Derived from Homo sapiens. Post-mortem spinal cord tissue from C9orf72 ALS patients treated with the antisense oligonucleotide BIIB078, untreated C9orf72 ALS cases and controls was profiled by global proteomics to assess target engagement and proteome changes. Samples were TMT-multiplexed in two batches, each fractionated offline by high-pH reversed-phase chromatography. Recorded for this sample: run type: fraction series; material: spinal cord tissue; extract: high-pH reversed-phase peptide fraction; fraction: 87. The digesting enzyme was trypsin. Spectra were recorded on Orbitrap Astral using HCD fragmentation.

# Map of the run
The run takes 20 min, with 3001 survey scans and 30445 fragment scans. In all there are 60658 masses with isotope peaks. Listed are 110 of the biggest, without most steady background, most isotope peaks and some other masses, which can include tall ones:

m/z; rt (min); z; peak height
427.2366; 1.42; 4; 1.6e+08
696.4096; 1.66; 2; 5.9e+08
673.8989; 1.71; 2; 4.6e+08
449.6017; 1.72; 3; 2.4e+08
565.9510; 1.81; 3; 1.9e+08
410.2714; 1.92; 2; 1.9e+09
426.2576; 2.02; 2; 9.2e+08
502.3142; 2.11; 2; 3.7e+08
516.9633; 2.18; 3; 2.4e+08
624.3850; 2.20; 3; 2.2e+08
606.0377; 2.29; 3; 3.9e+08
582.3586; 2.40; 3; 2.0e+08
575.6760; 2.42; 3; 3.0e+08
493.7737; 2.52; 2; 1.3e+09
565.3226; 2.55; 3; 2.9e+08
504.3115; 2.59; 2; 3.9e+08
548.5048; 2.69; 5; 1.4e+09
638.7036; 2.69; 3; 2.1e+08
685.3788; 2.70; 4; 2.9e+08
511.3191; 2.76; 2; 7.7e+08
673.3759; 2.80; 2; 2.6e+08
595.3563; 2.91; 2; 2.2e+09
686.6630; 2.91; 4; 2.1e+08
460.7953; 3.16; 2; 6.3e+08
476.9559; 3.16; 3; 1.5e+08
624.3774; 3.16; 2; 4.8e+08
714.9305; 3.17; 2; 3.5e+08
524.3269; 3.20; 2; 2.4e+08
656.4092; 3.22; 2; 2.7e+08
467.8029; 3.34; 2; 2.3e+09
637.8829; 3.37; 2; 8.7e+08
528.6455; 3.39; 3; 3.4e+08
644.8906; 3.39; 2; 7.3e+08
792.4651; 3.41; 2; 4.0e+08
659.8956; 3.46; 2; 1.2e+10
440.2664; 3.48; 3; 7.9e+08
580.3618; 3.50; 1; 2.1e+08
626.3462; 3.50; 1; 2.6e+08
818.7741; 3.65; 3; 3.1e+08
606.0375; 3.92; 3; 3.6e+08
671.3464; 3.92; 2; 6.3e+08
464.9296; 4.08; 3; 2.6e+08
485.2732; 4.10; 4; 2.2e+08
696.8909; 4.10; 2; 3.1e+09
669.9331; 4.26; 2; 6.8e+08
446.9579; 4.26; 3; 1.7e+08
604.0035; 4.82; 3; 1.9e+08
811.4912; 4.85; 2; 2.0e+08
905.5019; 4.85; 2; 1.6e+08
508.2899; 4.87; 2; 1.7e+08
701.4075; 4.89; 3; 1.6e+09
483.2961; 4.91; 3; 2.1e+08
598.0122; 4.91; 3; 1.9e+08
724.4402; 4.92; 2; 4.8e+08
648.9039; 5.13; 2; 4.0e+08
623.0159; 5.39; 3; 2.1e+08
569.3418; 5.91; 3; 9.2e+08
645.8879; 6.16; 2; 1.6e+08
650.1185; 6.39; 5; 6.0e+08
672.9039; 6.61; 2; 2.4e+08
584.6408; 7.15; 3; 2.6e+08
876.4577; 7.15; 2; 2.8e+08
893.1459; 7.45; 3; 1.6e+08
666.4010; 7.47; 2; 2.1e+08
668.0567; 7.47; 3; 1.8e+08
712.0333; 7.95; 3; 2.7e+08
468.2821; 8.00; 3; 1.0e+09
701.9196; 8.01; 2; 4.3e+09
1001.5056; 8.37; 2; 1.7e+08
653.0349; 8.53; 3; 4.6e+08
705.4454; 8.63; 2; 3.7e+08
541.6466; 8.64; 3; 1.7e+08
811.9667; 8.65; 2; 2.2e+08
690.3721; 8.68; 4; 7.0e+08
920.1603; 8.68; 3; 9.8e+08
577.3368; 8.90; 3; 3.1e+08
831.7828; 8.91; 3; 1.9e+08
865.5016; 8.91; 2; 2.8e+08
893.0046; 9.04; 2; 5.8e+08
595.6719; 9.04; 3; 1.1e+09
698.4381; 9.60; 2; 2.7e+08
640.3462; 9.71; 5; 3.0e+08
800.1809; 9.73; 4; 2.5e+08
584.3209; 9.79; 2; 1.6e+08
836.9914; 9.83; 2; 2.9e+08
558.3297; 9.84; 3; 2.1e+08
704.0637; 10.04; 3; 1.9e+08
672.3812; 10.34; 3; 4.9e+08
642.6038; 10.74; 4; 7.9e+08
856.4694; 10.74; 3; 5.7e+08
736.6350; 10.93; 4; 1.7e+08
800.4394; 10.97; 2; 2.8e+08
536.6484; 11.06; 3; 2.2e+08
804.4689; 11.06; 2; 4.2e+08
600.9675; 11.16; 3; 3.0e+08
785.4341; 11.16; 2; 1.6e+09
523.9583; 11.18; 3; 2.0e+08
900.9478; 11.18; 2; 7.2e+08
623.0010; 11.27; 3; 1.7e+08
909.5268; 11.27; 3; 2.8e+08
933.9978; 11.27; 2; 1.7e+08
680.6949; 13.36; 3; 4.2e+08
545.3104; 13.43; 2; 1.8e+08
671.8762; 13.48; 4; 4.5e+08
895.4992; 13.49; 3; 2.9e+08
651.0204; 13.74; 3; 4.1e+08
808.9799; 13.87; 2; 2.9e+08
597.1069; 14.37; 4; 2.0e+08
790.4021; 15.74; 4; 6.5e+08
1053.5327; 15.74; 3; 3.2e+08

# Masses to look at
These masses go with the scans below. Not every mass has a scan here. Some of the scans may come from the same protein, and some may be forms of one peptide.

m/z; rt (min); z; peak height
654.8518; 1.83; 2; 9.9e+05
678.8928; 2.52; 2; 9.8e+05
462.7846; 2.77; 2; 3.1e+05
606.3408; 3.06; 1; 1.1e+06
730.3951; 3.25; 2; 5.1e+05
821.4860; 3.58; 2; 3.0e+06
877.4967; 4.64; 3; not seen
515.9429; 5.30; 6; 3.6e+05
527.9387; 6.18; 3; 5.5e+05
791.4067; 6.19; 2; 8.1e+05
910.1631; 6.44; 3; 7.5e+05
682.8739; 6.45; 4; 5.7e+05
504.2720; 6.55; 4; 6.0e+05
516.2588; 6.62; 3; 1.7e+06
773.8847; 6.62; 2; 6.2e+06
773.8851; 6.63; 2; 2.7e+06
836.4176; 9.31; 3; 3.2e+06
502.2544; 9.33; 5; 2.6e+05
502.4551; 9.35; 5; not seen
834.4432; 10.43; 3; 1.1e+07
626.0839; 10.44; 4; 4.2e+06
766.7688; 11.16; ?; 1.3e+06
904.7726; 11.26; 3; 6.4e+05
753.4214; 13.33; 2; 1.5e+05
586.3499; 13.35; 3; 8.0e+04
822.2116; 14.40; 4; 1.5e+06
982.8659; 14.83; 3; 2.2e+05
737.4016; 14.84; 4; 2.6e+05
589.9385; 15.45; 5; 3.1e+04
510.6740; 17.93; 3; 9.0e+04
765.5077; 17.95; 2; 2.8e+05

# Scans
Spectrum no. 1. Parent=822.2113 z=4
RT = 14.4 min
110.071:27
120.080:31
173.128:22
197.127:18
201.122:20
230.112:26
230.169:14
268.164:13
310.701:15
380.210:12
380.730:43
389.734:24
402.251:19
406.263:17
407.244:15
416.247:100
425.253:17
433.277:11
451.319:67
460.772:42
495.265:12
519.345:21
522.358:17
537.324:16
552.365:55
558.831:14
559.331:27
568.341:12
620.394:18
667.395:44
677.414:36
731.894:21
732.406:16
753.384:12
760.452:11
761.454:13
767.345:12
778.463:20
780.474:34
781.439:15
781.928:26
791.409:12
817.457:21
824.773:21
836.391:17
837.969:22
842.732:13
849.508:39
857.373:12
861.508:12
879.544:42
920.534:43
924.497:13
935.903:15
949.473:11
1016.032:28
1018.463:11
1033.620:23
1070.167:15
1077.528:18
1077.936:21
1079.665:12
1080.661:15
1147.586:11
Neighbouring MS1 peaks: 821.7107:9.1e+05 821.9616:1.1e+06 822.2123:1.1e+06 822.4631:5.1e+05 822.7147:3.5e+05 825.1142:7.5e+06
Rank 1: (tmtpro)-TLTGTAALTVQSQEDN(deam)LRSLVLDTK(tmtpro) selected as M+2
Confidence in the match: 55%
Also possible: (tmtpro)-TLTGTAALTVQ(deam)SQEDNLRSLVLDTK(tmtpro) selected as M+2 [20%]; (tmtpro)-TLTGTAALTVQSQ(deam)EDNLRSLVLDTK(tmtpro) selected as M+2 [15%]
Protein: Leukotriene A-4 hydrolase (LTA4H, P09960)
Peaks accounted for, taking the likeliest candidate: 451.32 (y1), 552.37 (y2), 667.40 (y3), 780.47 (y4), 879.54 (y5), 1079.67 (y7), 406.26 (b1), 519.35 (b2), 620.39 (b3), 677.41 (b4), 778.46 (b5), 849.51 (b6), 920.53 (b7), 1033.62 (b8), 781.44 (y11-17^2+), 760.45 (b5-18), 817.46 (precursor-17^4+), 230.11 (internal GTA), 761.45 (b5-18 iso1), 1080.66 (y7 iso1)

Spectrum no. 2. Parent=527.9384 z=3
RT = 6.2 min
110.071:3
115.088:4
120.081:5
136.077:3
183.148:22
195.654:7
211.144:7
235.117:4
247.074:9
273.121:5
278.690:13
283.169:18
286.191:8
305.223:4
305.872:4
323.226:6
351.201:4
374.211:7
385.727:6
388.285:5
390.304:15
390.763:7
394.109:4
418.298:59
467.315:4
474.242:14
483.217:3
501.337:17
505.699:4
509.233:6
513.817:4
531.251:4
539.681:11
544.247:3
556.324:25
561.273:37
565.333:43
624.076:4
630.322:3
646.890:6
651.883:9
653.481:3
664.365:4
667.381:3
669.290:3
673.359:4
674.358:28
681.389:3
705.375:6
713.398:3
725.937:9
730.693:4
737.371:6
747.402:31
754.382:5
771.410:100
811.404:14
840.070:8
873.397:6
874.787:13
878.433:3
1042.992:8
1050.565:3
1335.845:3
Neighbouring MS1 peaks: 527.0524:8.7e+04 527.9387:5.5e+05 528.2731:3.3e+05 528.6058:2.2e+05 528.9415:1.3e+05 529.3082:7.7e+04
Rank 1: (tmtpro)-LM(ox)MDPLSGQNR
Confidence in the match: 99%
Protein: Heterogeneous nuclear ribonucleoprotein R (HNRNPR, O43390)
Peaks accounted for: 474.24 (y4), 561.27 (y5), 674.36 (y6), 771.41 (y7), 418.30 (b1), 565.33 (b2), 811.40 (b4), 544.25 (y5-17), 754.38 (y7-17), 501.34 (b2-64), 747.40 (b4-64), 390.30 (a1), 183.15 (internal PL-28), 211.14 (internal PL), 247.07 (internal MD), 273.12 (internal SGQ), 394.11 (internal M(ox)MD)

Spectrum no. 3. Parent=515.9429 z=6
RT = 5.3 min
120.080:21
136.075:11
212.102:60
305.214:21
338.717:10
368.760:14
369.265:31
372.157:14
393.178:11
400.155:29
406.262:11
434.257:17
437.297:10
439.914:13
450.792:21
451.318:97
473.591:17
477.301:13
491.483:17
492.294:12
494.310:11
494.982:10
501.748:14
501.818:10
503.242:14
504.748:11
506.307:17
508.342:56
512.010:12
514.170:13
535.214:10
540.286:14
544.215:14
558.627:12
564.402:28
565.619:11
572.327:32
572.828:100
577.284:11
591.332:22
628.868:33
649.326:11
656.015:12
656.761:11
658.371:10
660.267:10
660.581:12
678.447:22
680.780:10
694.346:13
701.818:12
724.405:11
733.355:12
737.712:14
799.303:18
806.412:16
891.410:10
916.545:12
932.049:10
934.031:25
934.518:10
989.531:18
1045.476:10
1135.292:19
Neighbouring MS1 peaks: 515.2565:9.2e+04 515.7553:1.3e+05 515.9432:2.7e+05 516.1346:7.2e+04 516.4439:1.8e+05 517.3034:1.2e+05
Rank 1: (tmtpro)-K(tmtpro)YEDIC(cam)PSTHNM(ox)DVPNIK(tmtpro) selected as M+1
Confidence in the match: 45%
Also possible: (tmtpro)-K(tmtpro)YEDIC(cam)PSTHNMDVP(ox)NIK(tmtpro) selected as M+1 [10%]; (tmtpro)-K(tmtpro)YEDIC(cam)P(ox)STHNMDVPNIK(tmtpro) selected as M+1 [10%]
The site of the modification is ambiguous.
Protein: Eukaryotic translation initiation factor 5A-1 (EIF5A, P63241) (or a close relative), if the peptide is right
Peaks accounted for, taking the likeliest candidate: 451.32 (y1), 564.40 (y2), 678.45 (y3), 649.33 (y14^3+), 369.27 (b1^2+), 450.79 (b2^2+), 572.83 (b4^2+), 506.31 (b3-18^2+), 514.17 (internal HNM(ox)D), 136.08 (immonium Y), 305.21 (intact tag)

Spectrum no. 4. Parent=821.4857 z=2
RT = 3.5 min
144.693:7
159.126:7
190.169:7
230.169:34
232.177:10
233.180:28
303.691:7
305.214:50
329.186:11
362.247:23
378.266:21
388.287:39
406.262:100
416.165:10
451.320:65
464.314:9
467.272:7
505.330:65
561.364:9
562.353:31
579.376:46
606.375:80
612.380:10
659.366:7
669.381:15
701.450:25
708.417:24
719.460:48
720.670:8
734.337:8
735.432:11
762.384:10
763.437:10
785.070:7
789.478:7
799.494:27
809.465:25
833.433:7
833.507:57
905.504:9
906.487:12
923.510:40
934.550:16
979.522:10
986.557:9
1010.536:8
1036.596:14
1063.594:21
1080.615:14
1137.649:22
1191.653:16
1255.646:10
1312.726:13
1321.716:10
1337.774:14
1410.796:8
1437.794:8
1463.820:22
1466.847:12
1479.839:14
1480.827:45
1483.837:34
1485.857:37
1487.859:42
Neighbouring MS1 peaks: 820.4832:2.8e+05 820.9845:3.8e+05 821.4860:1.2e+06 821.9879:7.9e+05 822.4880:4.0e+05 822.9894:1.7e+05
Rank 1: (tmtpro)-TVTINTEQK(tmtpro)
Confidence in the match: 99%
Protein: Myosin light chain kinase, smooth muscle (MYLK, Q15746)
Peaks accounted for: 451.32 (y1), 579.38 (y2), 708.42 (y3), 809.47 (y4), 923.51 (y5), 1036.60 (y6), 1137.65 (y7), 406.26 (b1), 505.33 (b2), 606.38 (b3), 719.46 (b4), 833.51 (b5), 934.55 (b6), 1063.59 (b7), 1191.65 (b8), 561.36 (y2-18), 562.35 (y2-17), 905.50 (y5-18), 906.49 (y5-17), 701.45 (b4-18), 378.27 (a1), 305.21 (intact tag)

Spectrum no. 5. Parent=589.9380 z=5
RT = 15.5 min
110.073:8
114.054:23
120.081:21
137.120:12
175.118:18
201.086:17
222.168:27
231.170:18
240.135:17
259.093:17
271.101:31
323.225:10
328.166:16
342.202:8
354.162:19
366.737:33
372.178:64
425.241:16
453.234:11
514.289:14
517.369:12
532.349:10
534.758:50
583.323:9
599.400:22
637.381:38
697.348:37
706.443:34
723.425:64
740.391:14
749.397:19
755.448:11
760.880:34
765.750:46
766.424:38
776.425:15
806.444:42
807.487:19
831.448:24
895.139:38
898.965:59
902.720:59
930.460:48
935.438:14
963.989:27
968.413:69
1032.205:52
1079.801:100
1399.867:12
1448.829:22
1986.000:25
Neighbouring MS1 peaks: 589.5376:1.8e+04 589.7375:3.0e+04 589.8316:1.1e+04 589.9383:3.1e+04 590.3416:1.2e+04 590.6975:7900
Rank 1: no peptide assigned

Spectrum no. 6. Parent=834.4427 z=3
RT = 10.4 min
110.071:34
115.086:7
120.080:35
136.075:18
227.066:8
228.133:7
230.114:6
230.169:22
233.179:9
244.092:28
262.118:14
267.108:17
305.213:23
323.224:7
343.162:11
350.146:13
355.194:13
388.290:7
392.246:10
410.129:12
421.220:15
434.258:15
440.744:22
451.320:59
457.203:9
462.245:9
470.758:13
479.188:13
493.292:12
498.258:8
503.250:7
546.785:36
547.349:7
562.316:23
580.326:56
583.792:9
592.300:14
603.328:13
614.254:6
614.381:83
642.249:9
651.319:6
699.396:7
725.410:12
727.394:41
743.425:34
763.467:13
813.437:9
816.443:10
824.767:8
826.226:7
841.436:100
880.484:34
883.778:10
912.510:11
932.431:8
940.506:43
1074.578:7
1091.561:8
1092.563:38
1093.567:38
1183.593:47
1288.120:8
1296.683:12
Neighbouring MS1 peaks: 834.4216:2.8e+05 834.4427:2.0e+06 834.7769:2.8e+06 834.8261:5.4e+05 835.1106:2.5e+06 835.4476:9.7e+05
Rank 1: (tmtpro)-STSFNVQDLLPDHEYK(tmtpro)
Confidence in the match: 99%
Protein: Myosin light chain kinase, smooth muscle (MYLK, Q15746)
Peaks accounted for: 451.32 (y1), 614.38 (y2), 743.43 (y3), 880.48 (y4), 440.74 (y4^2+), 498.26 (y5^2+), 1092.56 (y6), 546.79 (y6^2+), 603.33 (y7^2+), 392.25 (b1), 493.29 (b2), 580.33 (b3), 727.39 (b4), 841.44 (b5), 940.51 (b6), 1183.59 (b8), 1296.68 (b9), 725.41 (y3-18), 562.32 (b3-18), 699.40 (a4), 813.44 (a5), 912.51 (a6), 228.13 (internal VQ), 244.09 (internal QD), 262.12 (internal FN), 267.11 (internal HE), 343.16 (internal VQD), 350.15 (internal PDH), 457.20 (internal NVQD), 479.19 (internal PDHE), 642.25 (internal PDHEY), 110.07 (immonium H), 120.08 (immonium F), 136.08 (immonium Y), 305.21 (intact tag), 1093.57 (y6 iso1)

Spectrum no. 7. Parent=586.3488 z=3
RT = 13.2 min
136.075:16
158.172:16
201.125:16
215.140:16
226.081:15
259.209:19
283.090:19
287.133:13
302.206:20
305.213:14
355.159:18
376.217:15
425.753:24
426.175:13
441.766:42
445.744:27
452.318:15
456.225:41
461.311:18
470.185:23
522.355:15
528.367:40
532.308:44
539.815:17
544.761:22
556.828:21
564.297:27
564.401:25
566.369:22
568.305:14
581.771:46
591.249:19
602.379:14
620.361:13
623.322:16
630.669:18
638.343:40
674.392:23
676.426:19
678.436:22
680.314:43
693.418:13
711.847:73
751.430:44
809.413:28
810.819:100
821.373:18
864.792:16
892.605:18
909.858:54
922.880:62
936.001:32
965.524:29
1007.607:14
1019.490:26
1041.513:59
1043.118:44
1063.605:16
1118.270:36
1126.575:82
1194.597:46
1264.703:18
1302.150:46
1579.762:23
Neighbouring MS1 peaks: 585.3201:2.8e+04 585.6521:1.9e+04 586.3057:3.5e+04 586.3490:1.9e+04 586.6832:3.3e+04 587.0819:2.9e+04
Rank 1: (tmtpro)-FGEIVDIDIK(tmtpro)
Confidence in the match: 90%
Protein: Msx2-interacting protein (SPEN, Q96T58)
Peaks accounted for: 564.40 (y2), 638.34 (b3), 751.43 (b4), 965.52 (b6), 305.21 (intact tag)

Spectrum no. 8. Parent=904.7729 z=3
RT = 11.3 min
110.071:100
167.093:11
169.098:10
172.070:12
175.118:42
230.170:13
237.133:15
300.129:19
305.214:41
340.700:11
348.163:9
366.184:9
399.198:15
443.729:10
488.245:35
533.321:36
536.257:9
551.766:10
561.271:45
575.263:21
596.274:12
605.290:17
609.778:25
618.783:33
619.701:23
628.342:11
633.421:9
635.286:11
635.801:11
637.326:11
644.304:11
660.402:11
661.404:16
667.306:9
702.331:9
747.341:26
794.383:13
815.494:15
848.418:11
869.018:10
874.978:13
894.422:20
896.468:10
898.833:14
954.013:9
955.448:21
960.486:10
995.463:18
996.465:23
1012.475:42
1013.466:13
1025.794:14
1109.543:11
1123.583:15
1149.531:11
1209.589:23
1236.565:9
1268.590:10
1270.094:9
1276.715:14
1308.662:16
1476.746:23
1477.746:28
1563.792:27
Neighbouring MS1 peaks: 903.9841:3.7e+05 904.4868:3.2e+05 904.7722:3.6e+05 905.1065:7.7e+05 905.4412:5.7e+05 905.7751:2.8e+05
Rank 1: (tmtpro)-LDFC(cam)DGHSPAVTITFVC(cam)PSER
Confidence in the match: 99%
Protein: Cation-independent mannose-6-phosphate receptor (IGF2R, P11717)
Peaks accounted for: 175.12 (y1), 488.25 (y4), 747.34 (y6), 894.42 (y7), 995.46 (y8), 1209.59 (y10), 605.29 (y10^2+), 1308.66 (y11), 1476.75 (y13), 1563.79 (y14), 533.32 (b2), 955.45 (b5), 1012.48 (b6), 1149.53 (b7), 575.26 (b7^2+), 1236.57 (b8), 618.78 (b8^2+), 667.31 (b9^2+), 609.78 (b8-18^2+), 169.10 (internal PA), 110.07 (immonium H), 305.21 (intact tag), 1477.75 (y13 iso1)

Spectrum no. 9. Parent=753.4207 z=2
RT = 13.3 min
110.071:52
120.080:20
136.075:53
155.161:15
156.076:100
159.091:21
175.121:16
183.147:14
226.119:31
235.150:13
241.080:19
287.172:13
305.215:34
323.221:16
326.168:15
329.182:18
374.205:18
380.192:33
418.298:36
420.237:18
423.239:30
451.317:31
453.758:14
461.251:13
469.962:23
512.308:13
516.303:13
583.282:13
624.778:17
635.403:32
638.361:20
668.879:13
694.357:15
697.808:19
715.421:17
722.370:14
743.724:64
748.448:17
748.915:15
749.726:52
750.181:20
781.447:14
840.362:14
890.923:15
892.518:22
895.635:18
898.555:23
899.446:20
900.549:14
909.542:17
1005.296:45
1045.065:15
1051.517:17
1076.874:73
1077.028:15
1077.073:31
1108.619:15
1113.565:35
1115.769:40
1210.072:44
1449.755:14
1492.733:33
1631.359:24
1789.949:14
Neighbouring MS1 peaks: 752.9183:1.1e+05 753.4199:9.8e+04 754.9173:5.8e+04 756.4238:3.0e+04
Rank 1: no peptide assigned

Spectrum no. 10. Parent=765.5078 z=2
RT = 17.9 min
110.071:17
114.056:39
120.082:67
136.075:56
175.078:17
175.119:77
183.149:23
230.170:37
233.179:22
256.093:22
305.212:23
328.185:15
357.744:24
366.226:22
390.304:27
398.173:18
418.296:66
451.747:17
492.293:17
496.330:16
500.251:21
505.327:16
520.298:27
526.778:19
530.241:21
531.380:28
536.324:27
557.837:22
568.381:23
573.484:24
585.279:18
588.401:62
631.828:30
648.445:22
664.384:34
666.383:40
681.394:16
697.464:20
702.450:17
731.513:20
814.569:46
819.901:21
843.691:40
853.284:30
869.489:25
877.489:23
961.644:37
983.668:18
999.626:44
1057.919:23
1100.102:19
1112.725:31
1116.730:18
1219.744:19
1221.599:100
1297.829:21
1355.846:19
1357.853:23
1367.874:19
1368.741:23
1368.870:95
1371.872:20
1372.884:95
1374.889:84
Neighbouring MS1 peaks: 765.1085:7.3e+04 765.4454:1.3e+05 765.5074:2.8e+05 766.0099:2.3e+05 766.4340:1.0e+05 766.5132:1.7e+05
Rank 1: (tmtpro)-LLGLLFPLLAR
Confidence in the match: 99%
Protein: Importin-4 (IPO4, Q8TEX9)
Peaks accounted for: 175.12 (y1), 999.63 (y9), 1112.73 (y10), 418.30 (b1), 531.38 (b2), 588.40 (b3), 814.57 (b5), 961.64 (b6), 390.30 (a1), 120.08 (immonium F), 305.21 (intact tag)

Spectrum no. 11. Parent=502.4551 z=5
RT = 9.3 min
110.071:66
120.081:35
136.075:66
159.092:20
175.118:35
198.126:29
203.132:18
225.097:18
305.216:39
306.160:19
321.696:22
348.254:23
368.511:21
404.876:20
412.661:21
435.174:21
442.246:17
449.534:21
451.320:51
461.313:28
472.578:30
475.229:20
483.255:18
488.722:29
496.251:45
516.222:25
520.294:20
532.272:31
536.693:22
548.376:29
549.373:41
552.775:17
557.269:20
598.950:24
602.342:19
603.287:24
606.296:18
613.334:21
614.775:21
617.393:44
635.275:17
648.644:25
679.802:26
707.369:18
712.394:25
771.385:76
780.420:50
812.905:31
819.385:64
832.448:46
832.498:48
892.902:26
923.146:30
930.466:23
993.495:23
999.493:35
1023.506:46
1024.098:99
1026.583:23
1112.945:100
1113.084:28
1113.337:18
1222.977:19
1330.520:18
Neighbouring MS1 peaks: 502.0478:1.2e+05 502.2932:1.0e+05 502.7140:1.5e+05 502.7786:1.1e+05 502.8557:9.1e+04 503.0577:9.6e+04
Rank 1: unassigned

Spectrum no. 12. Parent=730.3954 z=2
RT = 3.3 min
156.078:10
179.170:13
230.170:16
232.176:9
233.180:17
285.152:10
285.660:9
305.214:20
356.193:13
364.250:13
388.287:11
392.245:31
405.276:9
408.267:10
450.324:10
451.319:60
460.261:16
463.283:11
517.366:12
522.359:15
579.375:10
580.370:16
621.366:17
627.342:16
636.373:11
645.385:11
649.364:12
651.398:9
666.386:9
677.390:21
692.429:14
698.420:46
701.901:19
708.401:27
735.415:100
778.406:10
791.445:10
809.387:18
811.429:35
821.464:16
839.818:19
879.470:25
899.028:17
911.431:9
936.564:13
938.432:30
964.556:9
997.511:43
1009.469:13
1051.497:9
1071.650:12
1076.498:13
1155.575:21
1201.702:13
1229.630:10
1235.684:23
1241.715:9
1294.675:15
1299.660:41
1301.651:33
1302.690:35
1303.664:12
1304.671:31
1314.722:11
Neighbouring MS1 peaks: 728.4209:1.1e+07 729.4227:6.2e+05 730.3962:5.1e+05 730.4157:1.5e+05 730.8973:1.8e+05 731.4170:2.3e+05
Rank 1: (tmtpro)-SAWC(cam)EAK(tmtpro)
Confidence in the match: 99%
Protein: Neuroblastoma suppressor of tumorigenicity 1 (NBL1, P41271)
Peaks accounted for: 451.32 (y1), 522.36 (y2), 651.40 (y3), 811.43 (y4), 997.51 (y5), 392.25 (b1), 463.28 (b2), 649.36 (b3), 809.39 (b4), 938.43 (b5), 1009.47 (b6), 364.25 (a1), 621.37 (a3), 305.21 (intact tag)

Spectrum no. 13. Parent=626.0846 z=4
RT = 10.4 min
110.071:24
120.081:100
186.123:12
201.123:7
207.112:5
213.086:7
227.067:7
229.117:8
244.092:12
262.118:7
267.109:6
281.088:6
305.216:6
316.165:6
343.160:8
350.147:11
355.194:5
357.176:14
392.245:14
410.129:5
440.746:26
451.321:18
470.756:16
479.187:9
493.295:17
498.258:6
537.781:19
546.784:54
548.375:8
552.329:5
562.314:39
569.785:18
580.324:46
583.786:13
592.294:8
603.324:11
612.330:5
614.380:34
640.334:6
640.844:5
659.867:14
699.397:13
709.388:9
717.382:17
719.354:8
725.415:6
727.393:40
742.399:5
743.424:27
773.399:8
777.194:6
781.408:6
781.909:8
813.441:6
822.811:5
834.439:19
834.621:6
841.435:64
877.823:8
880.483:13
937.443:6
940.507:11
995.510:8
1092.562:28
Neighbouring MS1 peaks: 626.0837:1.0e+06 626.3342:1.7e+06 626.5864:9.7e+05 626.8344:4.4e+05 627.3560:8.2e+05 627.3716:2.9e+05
Same neutral mass as scan 6, in a different charge state and at about the same time. Shared peaks include that scan's y2, y3, y4, y4^2+, y5^2+, y6, y6^2+ and y7^2+.
Rank 1: (tmtpro)-STSFNVQDLLPDHEYK(tmtpro)
Confidence in the match: 99%
Protein: Myosin light chain kinase, smooth muscle (MYLK, Q15746)
Peaks accounted for: 451.32 (y1), 614.38 (y2), 743.42 (y3), 880.48 (y4), 440.75 (y4^2+), 995.51 (y5), 498.26 (y5^2+), 1092.56 (y6), 546.78 (y6^2+), 603.32 (y7^2+), 659.87 (y8^2+), 717.38 (y9^2+), 781.41 (y10^2+), 392.25 (b1), 493.30 (b2), 580.32 (b3), 727.39 (b4), 841.44 (b5), 940.51 (b6), 725.42 (y3-18), 537.78 (y6-18^2+), 562.31 (b3-18), 709.39 (b4-18), 552.33 (a3), 699.40 (a4), 813.44 (a5), 834.44 (precursor^3+), 201.12 (internal DL-28), 213.09 (internal PD), 229.12 (internal DL), 244.09 (internal QD), 262.12 (internal FN), 267.11 (internal HE), 343.16 (internal VQD), 350.15 (internal PDH), 357.18 (internal QDL), 479.19 (internal PDHE), 110.07 (immonium H), 120.08 (immonium F), 305.22 (intact tag), 781.91 (y10^2+ iso1)

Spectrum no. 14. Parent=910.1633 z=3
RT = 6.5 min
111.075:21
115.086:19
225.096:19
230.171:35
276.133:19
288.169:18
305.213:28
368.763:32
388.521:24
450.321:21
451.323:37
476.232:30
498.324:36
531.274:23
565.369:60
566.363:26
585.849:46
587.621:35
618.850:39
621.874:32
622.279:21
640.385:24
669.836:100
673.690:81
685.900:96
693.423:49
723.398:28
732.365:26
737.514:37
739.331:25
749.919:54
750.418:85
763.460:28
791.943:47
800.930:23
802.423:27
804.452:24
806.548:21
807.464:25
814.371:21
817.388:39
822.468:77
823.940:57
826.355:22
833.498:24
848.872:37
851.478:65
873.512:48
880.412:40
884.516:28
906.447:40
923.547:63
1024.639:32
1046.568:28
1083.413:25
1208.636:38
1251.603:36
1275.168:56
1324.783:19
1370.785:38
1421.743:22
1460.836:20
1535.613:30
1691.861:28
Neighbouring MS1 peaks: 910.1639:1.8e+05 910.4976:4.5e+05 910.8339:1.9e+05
Rank 1: (tmtpro)-K(tmtpro)AESFAQEM(ox)FIEQNK(tmtpro)
Confidence in the match: 99%
Protein: Shootin-1 (SHTN1, A0MZ66)
Peaks accounted for: 451.32 (y1), 565.37 (y2), 693.42 (y3), 822.47 (y4), 737.51 (b1), 1024.64 (b4), 621.87 (b6^2+), 1370.79 (b7), 685.90 (b7^2+), 750.42 (b8^2+), 823.94 (b9^2+), 804.45 (y4-18), 305.21 (intact tag)

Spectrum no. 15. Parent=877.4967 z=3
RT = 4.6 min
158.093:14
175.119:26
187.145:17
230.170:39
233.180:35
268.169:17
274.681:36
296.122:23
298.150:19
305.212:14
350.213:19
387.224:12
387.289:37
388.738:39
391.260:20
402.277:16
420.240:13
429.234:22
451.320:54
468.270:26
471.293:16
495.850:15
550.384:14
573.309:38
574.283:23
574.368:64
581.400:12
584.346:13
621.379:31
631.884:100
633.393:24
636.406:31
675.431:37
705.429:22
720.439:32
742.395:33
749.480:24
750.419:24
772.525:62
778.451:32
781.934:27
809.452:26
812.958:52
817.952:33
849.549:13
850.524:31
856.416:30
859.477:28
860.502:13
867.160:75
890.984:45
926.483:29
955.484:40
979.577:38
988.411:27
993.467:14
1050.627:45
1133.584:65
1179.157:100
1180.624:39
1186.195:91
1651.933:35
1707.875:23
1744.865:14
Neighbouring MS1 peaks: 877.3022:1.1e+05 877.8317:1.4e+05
Rank 1: (tmtpro)-K(tmtpro)LPAEN(deam)GSSSAETLNAK(tmtpro)
Confidence in the match: 99%
Protein: Myosin light chain kinase, smooth muscle (MYLK, Q15746)
Peaks accounted for: 451.32 (y1), 636.41 (y3), 749.48 (y4), 850.52 (y5), 979.58 (y6), 1050.63 (y7), 742.40 (y12^2+), 574.37 (b5^2+), 631.88 (b6^2+), 1651.93 (b11), 890.98 (b12^2+), 781.93 (b10-18^2+), 817.95 (b11-17^2+)

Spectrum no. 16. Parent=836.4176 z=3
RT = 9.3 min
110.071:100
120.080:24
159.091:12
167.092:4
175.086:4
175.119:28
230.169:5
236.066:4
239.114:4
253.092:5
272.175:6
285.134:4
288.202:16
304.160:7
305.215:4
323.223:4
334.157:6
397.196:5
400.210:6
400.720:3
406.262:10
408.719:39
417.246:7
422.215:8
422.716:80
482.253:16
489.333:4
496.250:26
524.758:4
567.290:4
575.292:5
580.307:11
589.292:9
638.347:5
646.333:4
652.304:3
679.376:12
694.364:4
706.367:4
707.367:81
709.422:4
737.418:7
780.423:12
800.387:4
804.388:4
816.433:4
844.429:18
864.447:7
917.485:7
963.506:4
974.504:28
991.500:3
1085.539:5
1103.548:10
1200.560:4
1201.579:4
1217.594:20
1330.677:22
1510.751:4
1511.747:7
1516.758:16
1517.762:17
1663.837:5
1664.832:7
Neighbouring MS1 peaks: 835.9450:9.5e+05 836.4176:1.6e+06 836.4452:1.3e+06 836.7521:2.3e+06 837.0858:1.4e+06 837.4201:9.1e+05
Rank 1: (tmtpro)-TWDHFWLNEGHTVYLER
Confidence in the match: 99%
Protein: Leukotriene A-4 hydrolase (LTA4H, P09960)
Peaks accounted for: 175.12 (y1), 304.16 (y2), 417.25 (y3), 580.31 (y4), 679.38 (y5), 780.42 (y6), 917.49 (y7), 974.50 (y8), 1103.55 (y9), 1217.59 (y10), 1330.68 (y11), 1516.76 (y12), 1663.84 (y13), 406.26 (b1), 707.37 (b3), 844.43 (b4), 422.72 (b4^2+), 991.50 (b5), 496.25 (b5^2+), 589.29 (b6^2+), 1085.54 (y9-18), 1200.56 (y10-17), 816.43 (a4), 963.51 (a5), 239.11 (internal HT), 253.09 (internal DH), 285.13 (internal HF), 334.16 (internal FW), 110.07 (immonium H), 120.08 (immonium F), 159.09 (immonium W), 305.22 (intact tag), 1517.76 (y12 iso1), 1664.83 (y13 iso1)

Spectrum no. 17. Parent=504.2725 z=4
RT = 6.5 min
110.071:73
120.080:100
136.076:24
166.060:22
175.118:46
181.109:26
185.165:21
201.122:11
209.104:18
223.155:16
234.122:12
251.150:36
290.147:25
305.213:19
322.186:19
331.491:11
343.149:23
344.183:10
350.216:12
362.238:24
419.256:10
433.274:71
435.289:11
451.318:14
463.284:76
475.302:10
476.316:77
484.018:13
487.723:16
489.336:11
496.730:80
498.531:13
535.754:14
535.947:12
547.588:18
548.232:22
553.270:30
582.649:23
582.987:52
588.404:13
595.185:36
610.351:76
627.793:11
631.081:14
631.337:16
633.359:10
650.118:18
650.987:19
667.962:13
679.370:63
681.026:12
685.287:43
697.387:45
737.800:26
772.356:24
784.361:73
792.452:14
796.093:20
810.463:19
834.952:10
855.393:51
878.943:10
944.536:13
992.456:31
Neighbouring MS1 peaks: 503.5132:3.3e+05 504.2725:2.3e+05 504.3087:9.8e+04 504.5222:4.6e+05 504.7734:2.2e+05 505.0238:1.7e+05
Rank 1: (tmtpro)-GTFSLVIHAVHEEDR
Confidence in the match: 99%
Protein: Myosin light chain kinase, smooth muscle (MYLK, Q15746)
Peaks accounted for: 175.12 (y1), 290.15 (y2), 548.23 (y4), 685.29 (y5), 343.15 (y5^2+), 784.36 (y6), 855.39 (y7), 992.46 (y8), 496.73 (y8^2+), 331.49 (y8^3+), 553.27 (y9^2+), 362.24 (b1), 463.28 (b2), 610.35 (b3), 697.39 (b4), 810.46 (b5), 487.72 (y8-18^2+), 679.37 (b4-18), 792.45 (b5-18), 435.29 (a2), 181.11 (internal HA-28), 201.12 (internal SL), 209.10 (internal HA), 223.16 (internal IH-28), 251.15 (internal IH), 322.19 (internal IHA), 350.22 (internal VIH), 110.07 (immonium H), 120.08 (immonium F), 305.21 (intact tag)

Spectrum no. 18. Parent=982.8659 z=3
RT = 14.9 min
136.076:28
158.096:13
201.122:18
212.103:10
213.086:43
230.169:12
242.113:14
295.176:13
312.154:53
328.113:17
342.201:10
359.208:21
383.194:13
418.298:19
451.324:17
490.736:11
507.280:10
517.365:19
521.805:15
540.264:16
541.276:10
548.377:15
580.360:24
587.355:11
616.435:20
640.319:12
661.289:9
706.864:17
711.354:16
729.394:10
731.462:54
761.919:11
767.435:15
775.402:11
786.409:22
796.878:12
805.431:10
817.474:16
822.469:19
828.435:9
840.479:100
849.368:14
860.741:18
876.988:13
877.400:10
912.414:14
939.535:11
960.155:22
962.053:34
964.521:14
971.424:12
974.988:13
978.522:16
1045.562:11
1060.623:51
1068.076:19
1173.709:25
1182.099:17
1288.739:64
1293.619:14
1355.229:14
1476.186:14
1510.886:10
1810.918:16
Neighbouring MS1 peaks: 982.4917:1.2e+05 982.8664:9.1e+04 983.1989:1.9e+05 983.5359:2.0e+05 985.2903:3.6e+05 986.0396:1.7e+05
Rank 1: (tmtpro)-LVVDLTDIDPDVAYSSVPYEK(tmtpro)
Confidence in the match: 99%
Protein: Leukotriene A-4 hydrolase (LTA4H, P09960)
Peaks accounted for: 451.32 (y1), 580.36 (y2), 840.48 (y4), 939.54 (y5), 418.30 (b1), 517.37 (b2), 616.44 (b3), 731.46 (b4), 1060.62 (b7), 1173.71 (b8), 1288.74 (b9), 822.47 (y4-18), 312.15 (internal PDV), 328.11 (internal DPD), 383.19 (internal PDVA), 136.08 (immonium Y)

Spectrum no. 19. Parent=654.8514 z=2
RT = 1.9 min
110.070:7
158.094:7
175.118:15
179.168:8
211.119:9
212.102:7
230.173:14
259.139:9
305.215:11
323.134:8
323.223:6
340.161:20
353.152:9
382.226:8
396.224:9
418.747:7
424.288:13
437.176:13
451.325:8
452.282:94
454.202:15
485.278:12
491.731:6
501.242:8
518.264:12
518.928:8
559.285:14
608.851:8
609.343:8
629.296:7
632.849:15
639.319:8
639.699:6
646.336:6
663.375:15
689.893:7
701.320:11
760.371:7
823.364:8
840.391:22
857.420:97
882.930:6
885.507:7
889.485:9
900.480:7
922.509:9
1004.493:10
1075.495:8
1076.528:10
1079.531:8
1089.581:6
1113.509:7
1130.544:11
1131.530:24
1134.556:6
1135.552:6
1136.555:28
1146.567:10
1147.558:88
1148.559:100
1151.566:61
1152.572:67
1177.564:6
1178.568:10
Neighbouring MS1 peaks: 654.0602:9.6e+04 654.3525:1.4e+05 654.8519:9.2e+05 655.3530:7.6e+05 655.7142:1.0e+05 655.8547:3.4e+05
Rank 1: (tmtpro)-FPNQNQTR
Confidence in the match: 99%
Protein: Cytochrome c oxidase subunit 6B1 (COX6B1, P14854)
Peaks accounted for: 175.12 (y1), 518.26 (y4), 646.34 (y5), 760.37 (y6), 857.42 (y7), 452.28 (b1), 663.38 (b3), 158.09 (y1-17), 259.14 (y2-17), 501.24 (y4-17), 629.30 (y5-17), 840.39 (y7-17), 424.29 (a1), 340.16 (internal PNQ), 454.20 (internal PNQN), 305.22 (intact tag)

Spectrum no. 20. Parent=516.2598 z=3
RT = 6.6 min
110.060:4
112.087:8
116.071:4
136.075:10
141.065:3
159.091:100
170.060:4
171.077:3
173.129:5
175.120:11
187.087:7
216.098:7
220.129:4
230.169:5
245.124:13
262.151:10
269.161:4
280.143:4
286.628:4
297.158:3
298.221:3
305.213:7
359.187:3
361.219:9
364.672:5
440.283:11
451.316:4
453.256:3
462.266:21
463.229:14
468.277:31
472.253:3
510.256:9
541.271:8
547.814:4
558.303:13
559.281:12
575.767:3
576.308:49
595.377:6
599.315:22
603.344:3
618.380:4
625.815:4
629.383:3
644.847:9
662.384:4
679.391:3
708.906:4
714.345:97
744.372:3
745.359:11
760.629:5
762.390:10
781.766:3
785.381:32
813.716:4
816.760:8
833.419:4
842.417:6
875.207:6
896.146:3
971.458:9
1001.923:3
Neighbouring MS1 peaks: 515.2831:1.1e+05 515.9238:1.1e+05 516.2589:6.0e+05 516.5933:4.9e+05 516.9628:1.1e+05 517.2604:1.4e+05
Rank 1: (tmtpro)-YMDAWNTVSR
Confidence in the match: 99%
Protein: Mitochondrial import inner membrane translocase subunit Tim13 (TIMM13, Q9Y5L4)
Peaks accounted for: 175.12 (y1), 262.15 (y2), 361.22 (y3), 462.27 (y4), 576.31 (y5), 762.39 (y6), 833.42 (y7), 468.28 (b1), 599.32 (b2), 714.35 (b3), 785.38 (b4), 971.46 (b5), 245.12 (y2-17), 558.30 (y5-18), 559.28 (y5-17), 280.14 (y5-17^2+), 744.37 (y6-18), 745.36 (y6-17), 440.28 (a1), 510.26 (precursor-18^3+), 216.10 (internal NT), 112.09 (immonium R-17), 136.08 (immonium Y), 159.09 (immonium W), 305.21 (intact tag)

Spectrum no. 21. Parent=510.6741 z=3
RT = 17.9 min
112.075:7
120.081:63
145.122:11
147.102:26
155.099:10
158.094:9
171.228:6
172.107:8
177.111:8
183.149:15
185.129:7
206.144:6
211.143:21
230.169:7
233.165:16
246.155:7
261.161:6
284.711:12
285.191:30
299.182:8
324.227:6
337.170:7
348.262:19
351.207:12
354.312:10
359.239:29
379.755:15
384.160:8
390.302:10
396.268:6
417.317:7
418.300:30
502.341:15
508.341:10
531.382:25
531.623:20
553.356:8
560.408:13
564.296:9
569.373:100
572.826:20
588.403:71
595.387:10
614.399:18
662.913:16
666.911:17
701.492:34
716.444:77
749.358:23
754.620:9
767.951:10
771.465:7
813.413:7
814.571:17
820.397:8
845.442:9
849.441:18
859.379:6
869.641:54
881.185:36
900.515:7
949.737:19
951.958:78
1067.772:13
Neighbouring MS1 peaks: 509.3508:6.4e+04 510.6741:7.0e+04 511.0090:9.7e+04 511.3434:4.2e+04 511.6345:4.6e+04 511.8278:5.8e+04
The same neutral mass as scan 10, in a different charge state and at about the same time. The peaks in common include scan 10's b1, b2, b3 and b5.
Rank 1: (tmtpro)-LLGLLFPLLAR
Confidence in the match: 99%
Protein: Importin-4 (IPO4, Q8TEX9)
Peaks accounted for: 246.16 (y2), 359.24 (y3), 569.37 (y5), 285.19 (y5^2+), 716.44 (y6), 418.30 (b1), 531.38 (b2), 588.40 (b3), 701.49 (b4), 814.57 (b5), 158.09 (y1-17), 390.30 (a1), 560.41 (a3), 183.15 (internal PL-28), 185.13 (internal LA), 211.14 (internal PL), 233.17 (internal LF-28), 261.16 (internal LF), 324.23 (internal PLL), 120.08 (immonium F)

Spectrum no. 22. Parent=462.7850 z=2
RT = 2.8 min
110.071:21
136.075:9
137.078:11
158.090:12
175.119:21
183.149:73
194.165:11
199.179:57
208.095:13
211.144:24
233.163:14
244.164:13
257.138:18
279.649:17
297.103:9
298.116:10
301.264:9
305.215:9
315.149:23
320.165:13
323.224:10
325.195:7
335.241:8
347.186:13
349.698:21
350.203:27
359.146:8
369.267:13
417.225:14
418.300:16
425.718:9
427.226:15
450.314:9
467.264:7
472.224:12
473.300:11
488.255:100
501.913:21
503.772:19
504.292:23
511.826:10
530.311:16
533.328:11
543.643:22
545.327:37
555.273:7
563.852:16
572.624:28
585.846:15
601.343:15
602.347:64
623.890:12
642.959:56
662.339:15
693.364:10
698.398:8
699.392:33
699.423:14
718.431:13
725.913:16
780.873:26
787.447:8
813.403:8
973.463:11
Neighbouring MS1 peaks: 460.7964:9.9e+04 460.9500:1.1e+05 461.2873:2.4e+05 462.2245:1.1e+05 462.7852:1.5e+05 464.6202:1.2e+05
Rank 1: none found

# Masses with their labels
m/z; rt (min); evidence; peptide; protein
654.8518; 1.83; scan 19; (tmtpro)-FPNQNQTR; COX6B1
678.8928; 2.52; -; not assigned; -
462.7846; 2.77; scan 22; not assigned; -
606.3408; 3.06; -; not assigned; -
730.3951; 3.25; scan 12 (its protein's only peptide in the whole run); (tmtpro)-SAWC(cam)EAK(tmtpro); NBL1 (rests on one peptide)
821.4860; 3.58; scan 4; (tmtpro)-TVTINTEQK(tmtpro); MYLK
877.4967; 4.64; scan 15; (tmtpro)-K(tmtpro)LPAEN(deam)GSSSAETLNAK(tmtpro); MYLK
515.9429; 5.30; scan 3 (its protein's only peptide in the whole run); (tmtpro)-K(tmtpro)YEDIC(cam)PSTHNM(ox)DVPNIK(tmtpro) selected as M+1 (only a guess); EIF5A (or a close relative), if the peptide is right (rests on one peptide)
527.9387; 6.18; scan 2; (tmtpro)-LM(ox)MDPLSGQNR; HNRNPR
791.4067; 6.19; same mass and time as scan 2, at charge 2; (tmtpro)-LM(ox)MDPLSGQNR; HNRNPR
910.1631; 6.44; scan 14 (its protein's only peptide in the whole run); (tmtpro)-K(tmtpro)AESFAQEM(ox)FIEQNK(tmtpro); SHTN1 (rests on one peptide)
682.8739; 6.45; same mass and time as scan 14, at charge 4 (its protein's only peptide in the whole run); (tmtpro)-K(tmtpro)AESFAQEM(ox)FIEQNK(tmtpro); SHTN1 (rests on one peptide)
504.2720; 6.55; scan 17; (tmtpro)-GTFSLVIHAVHEEDR; MYLK
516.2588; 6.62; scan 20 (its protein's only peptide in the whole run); (tmtpro)-YMDAWNTVSR; TIMM13 (rests on one peptide)
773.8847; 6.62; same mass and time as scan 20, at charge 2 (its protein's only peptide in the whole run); (tmtpro)-YMDAWNTVSR; TIMM13 (rests on one peptide)
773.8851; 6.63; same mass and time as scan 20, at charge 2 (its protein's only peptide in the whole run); (tmtpro)-YMDAWNTVSR; TIMM13 (rests on one peptide)
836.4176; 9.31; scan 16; (tmtpro)-TWDHFWLNEGHTVYLER; LTA4H
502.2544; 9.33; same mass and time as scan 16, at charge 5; (tmtpro)-TWDHFWLNEGHTVYLER; LTA4H
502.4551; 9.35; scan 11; not assigned; -
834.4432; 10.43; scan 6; (tmtpro)-STSFNVQDLLPDHEYK(tmtpro); MYLK
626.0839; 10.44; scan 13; (tmtpro)-STSFNVQDLLPDHEYK(tmtpro); MYLK
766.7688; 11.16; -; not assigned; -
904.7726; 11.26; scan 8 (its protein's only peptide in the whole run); (tmtpro)-LDFC(cam)DGHSPAVTITFVC(cam)PSER; IGF2R (rests on one peptide)
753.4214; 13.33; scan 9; not assigned; -
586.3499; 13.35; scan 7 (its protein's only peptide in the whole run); (tmtpro)-FGEIVDIDIK(tmtpro); SPEN (rests on one peptide)
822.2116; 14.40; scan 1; (tmtpro)-TLTGTAALTVQSQEDN(deam)LRSLVLDTK(tmtpro) selected as M+2 (uncertain); LTA4H
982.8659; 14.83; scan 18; (tmtpro)-LVVDLTDIDPDVAYSSVPYEK(tmtpro); LTA4H
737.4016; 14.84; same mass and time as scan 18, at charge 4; (tmtpro)-LVVDLTDIDPDVAYSSVPYEK(tmtpro); LTA4H
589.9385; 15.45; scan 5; not assigned; -
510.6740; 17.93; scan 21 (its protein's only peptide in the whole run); (tmtpro)-LLGLLFPLLAR; IPO4 (rests on one peptide)
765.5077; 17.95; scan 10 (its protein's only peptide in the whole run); (tmtpro)-LLGLLFPLLAR; IPO4 (rests on one peptide)

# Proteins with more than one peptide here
- Scans 1, 16 and 18: 3 peptides of Leukotriene A-4 hydrolase (LTA4H, P09960). These scans cover residues 34-58, 311-327 and 366-386 of its 611 residues.
- Scans 4, 6, 13, 15 and 17: 4 peptides of Myosin light chain kinase, smooth muscle (MYLK, Q15746). These scans cover residues 87-101, 990-1006, 1386-1401 and 1451-1459 of its 1914 residues.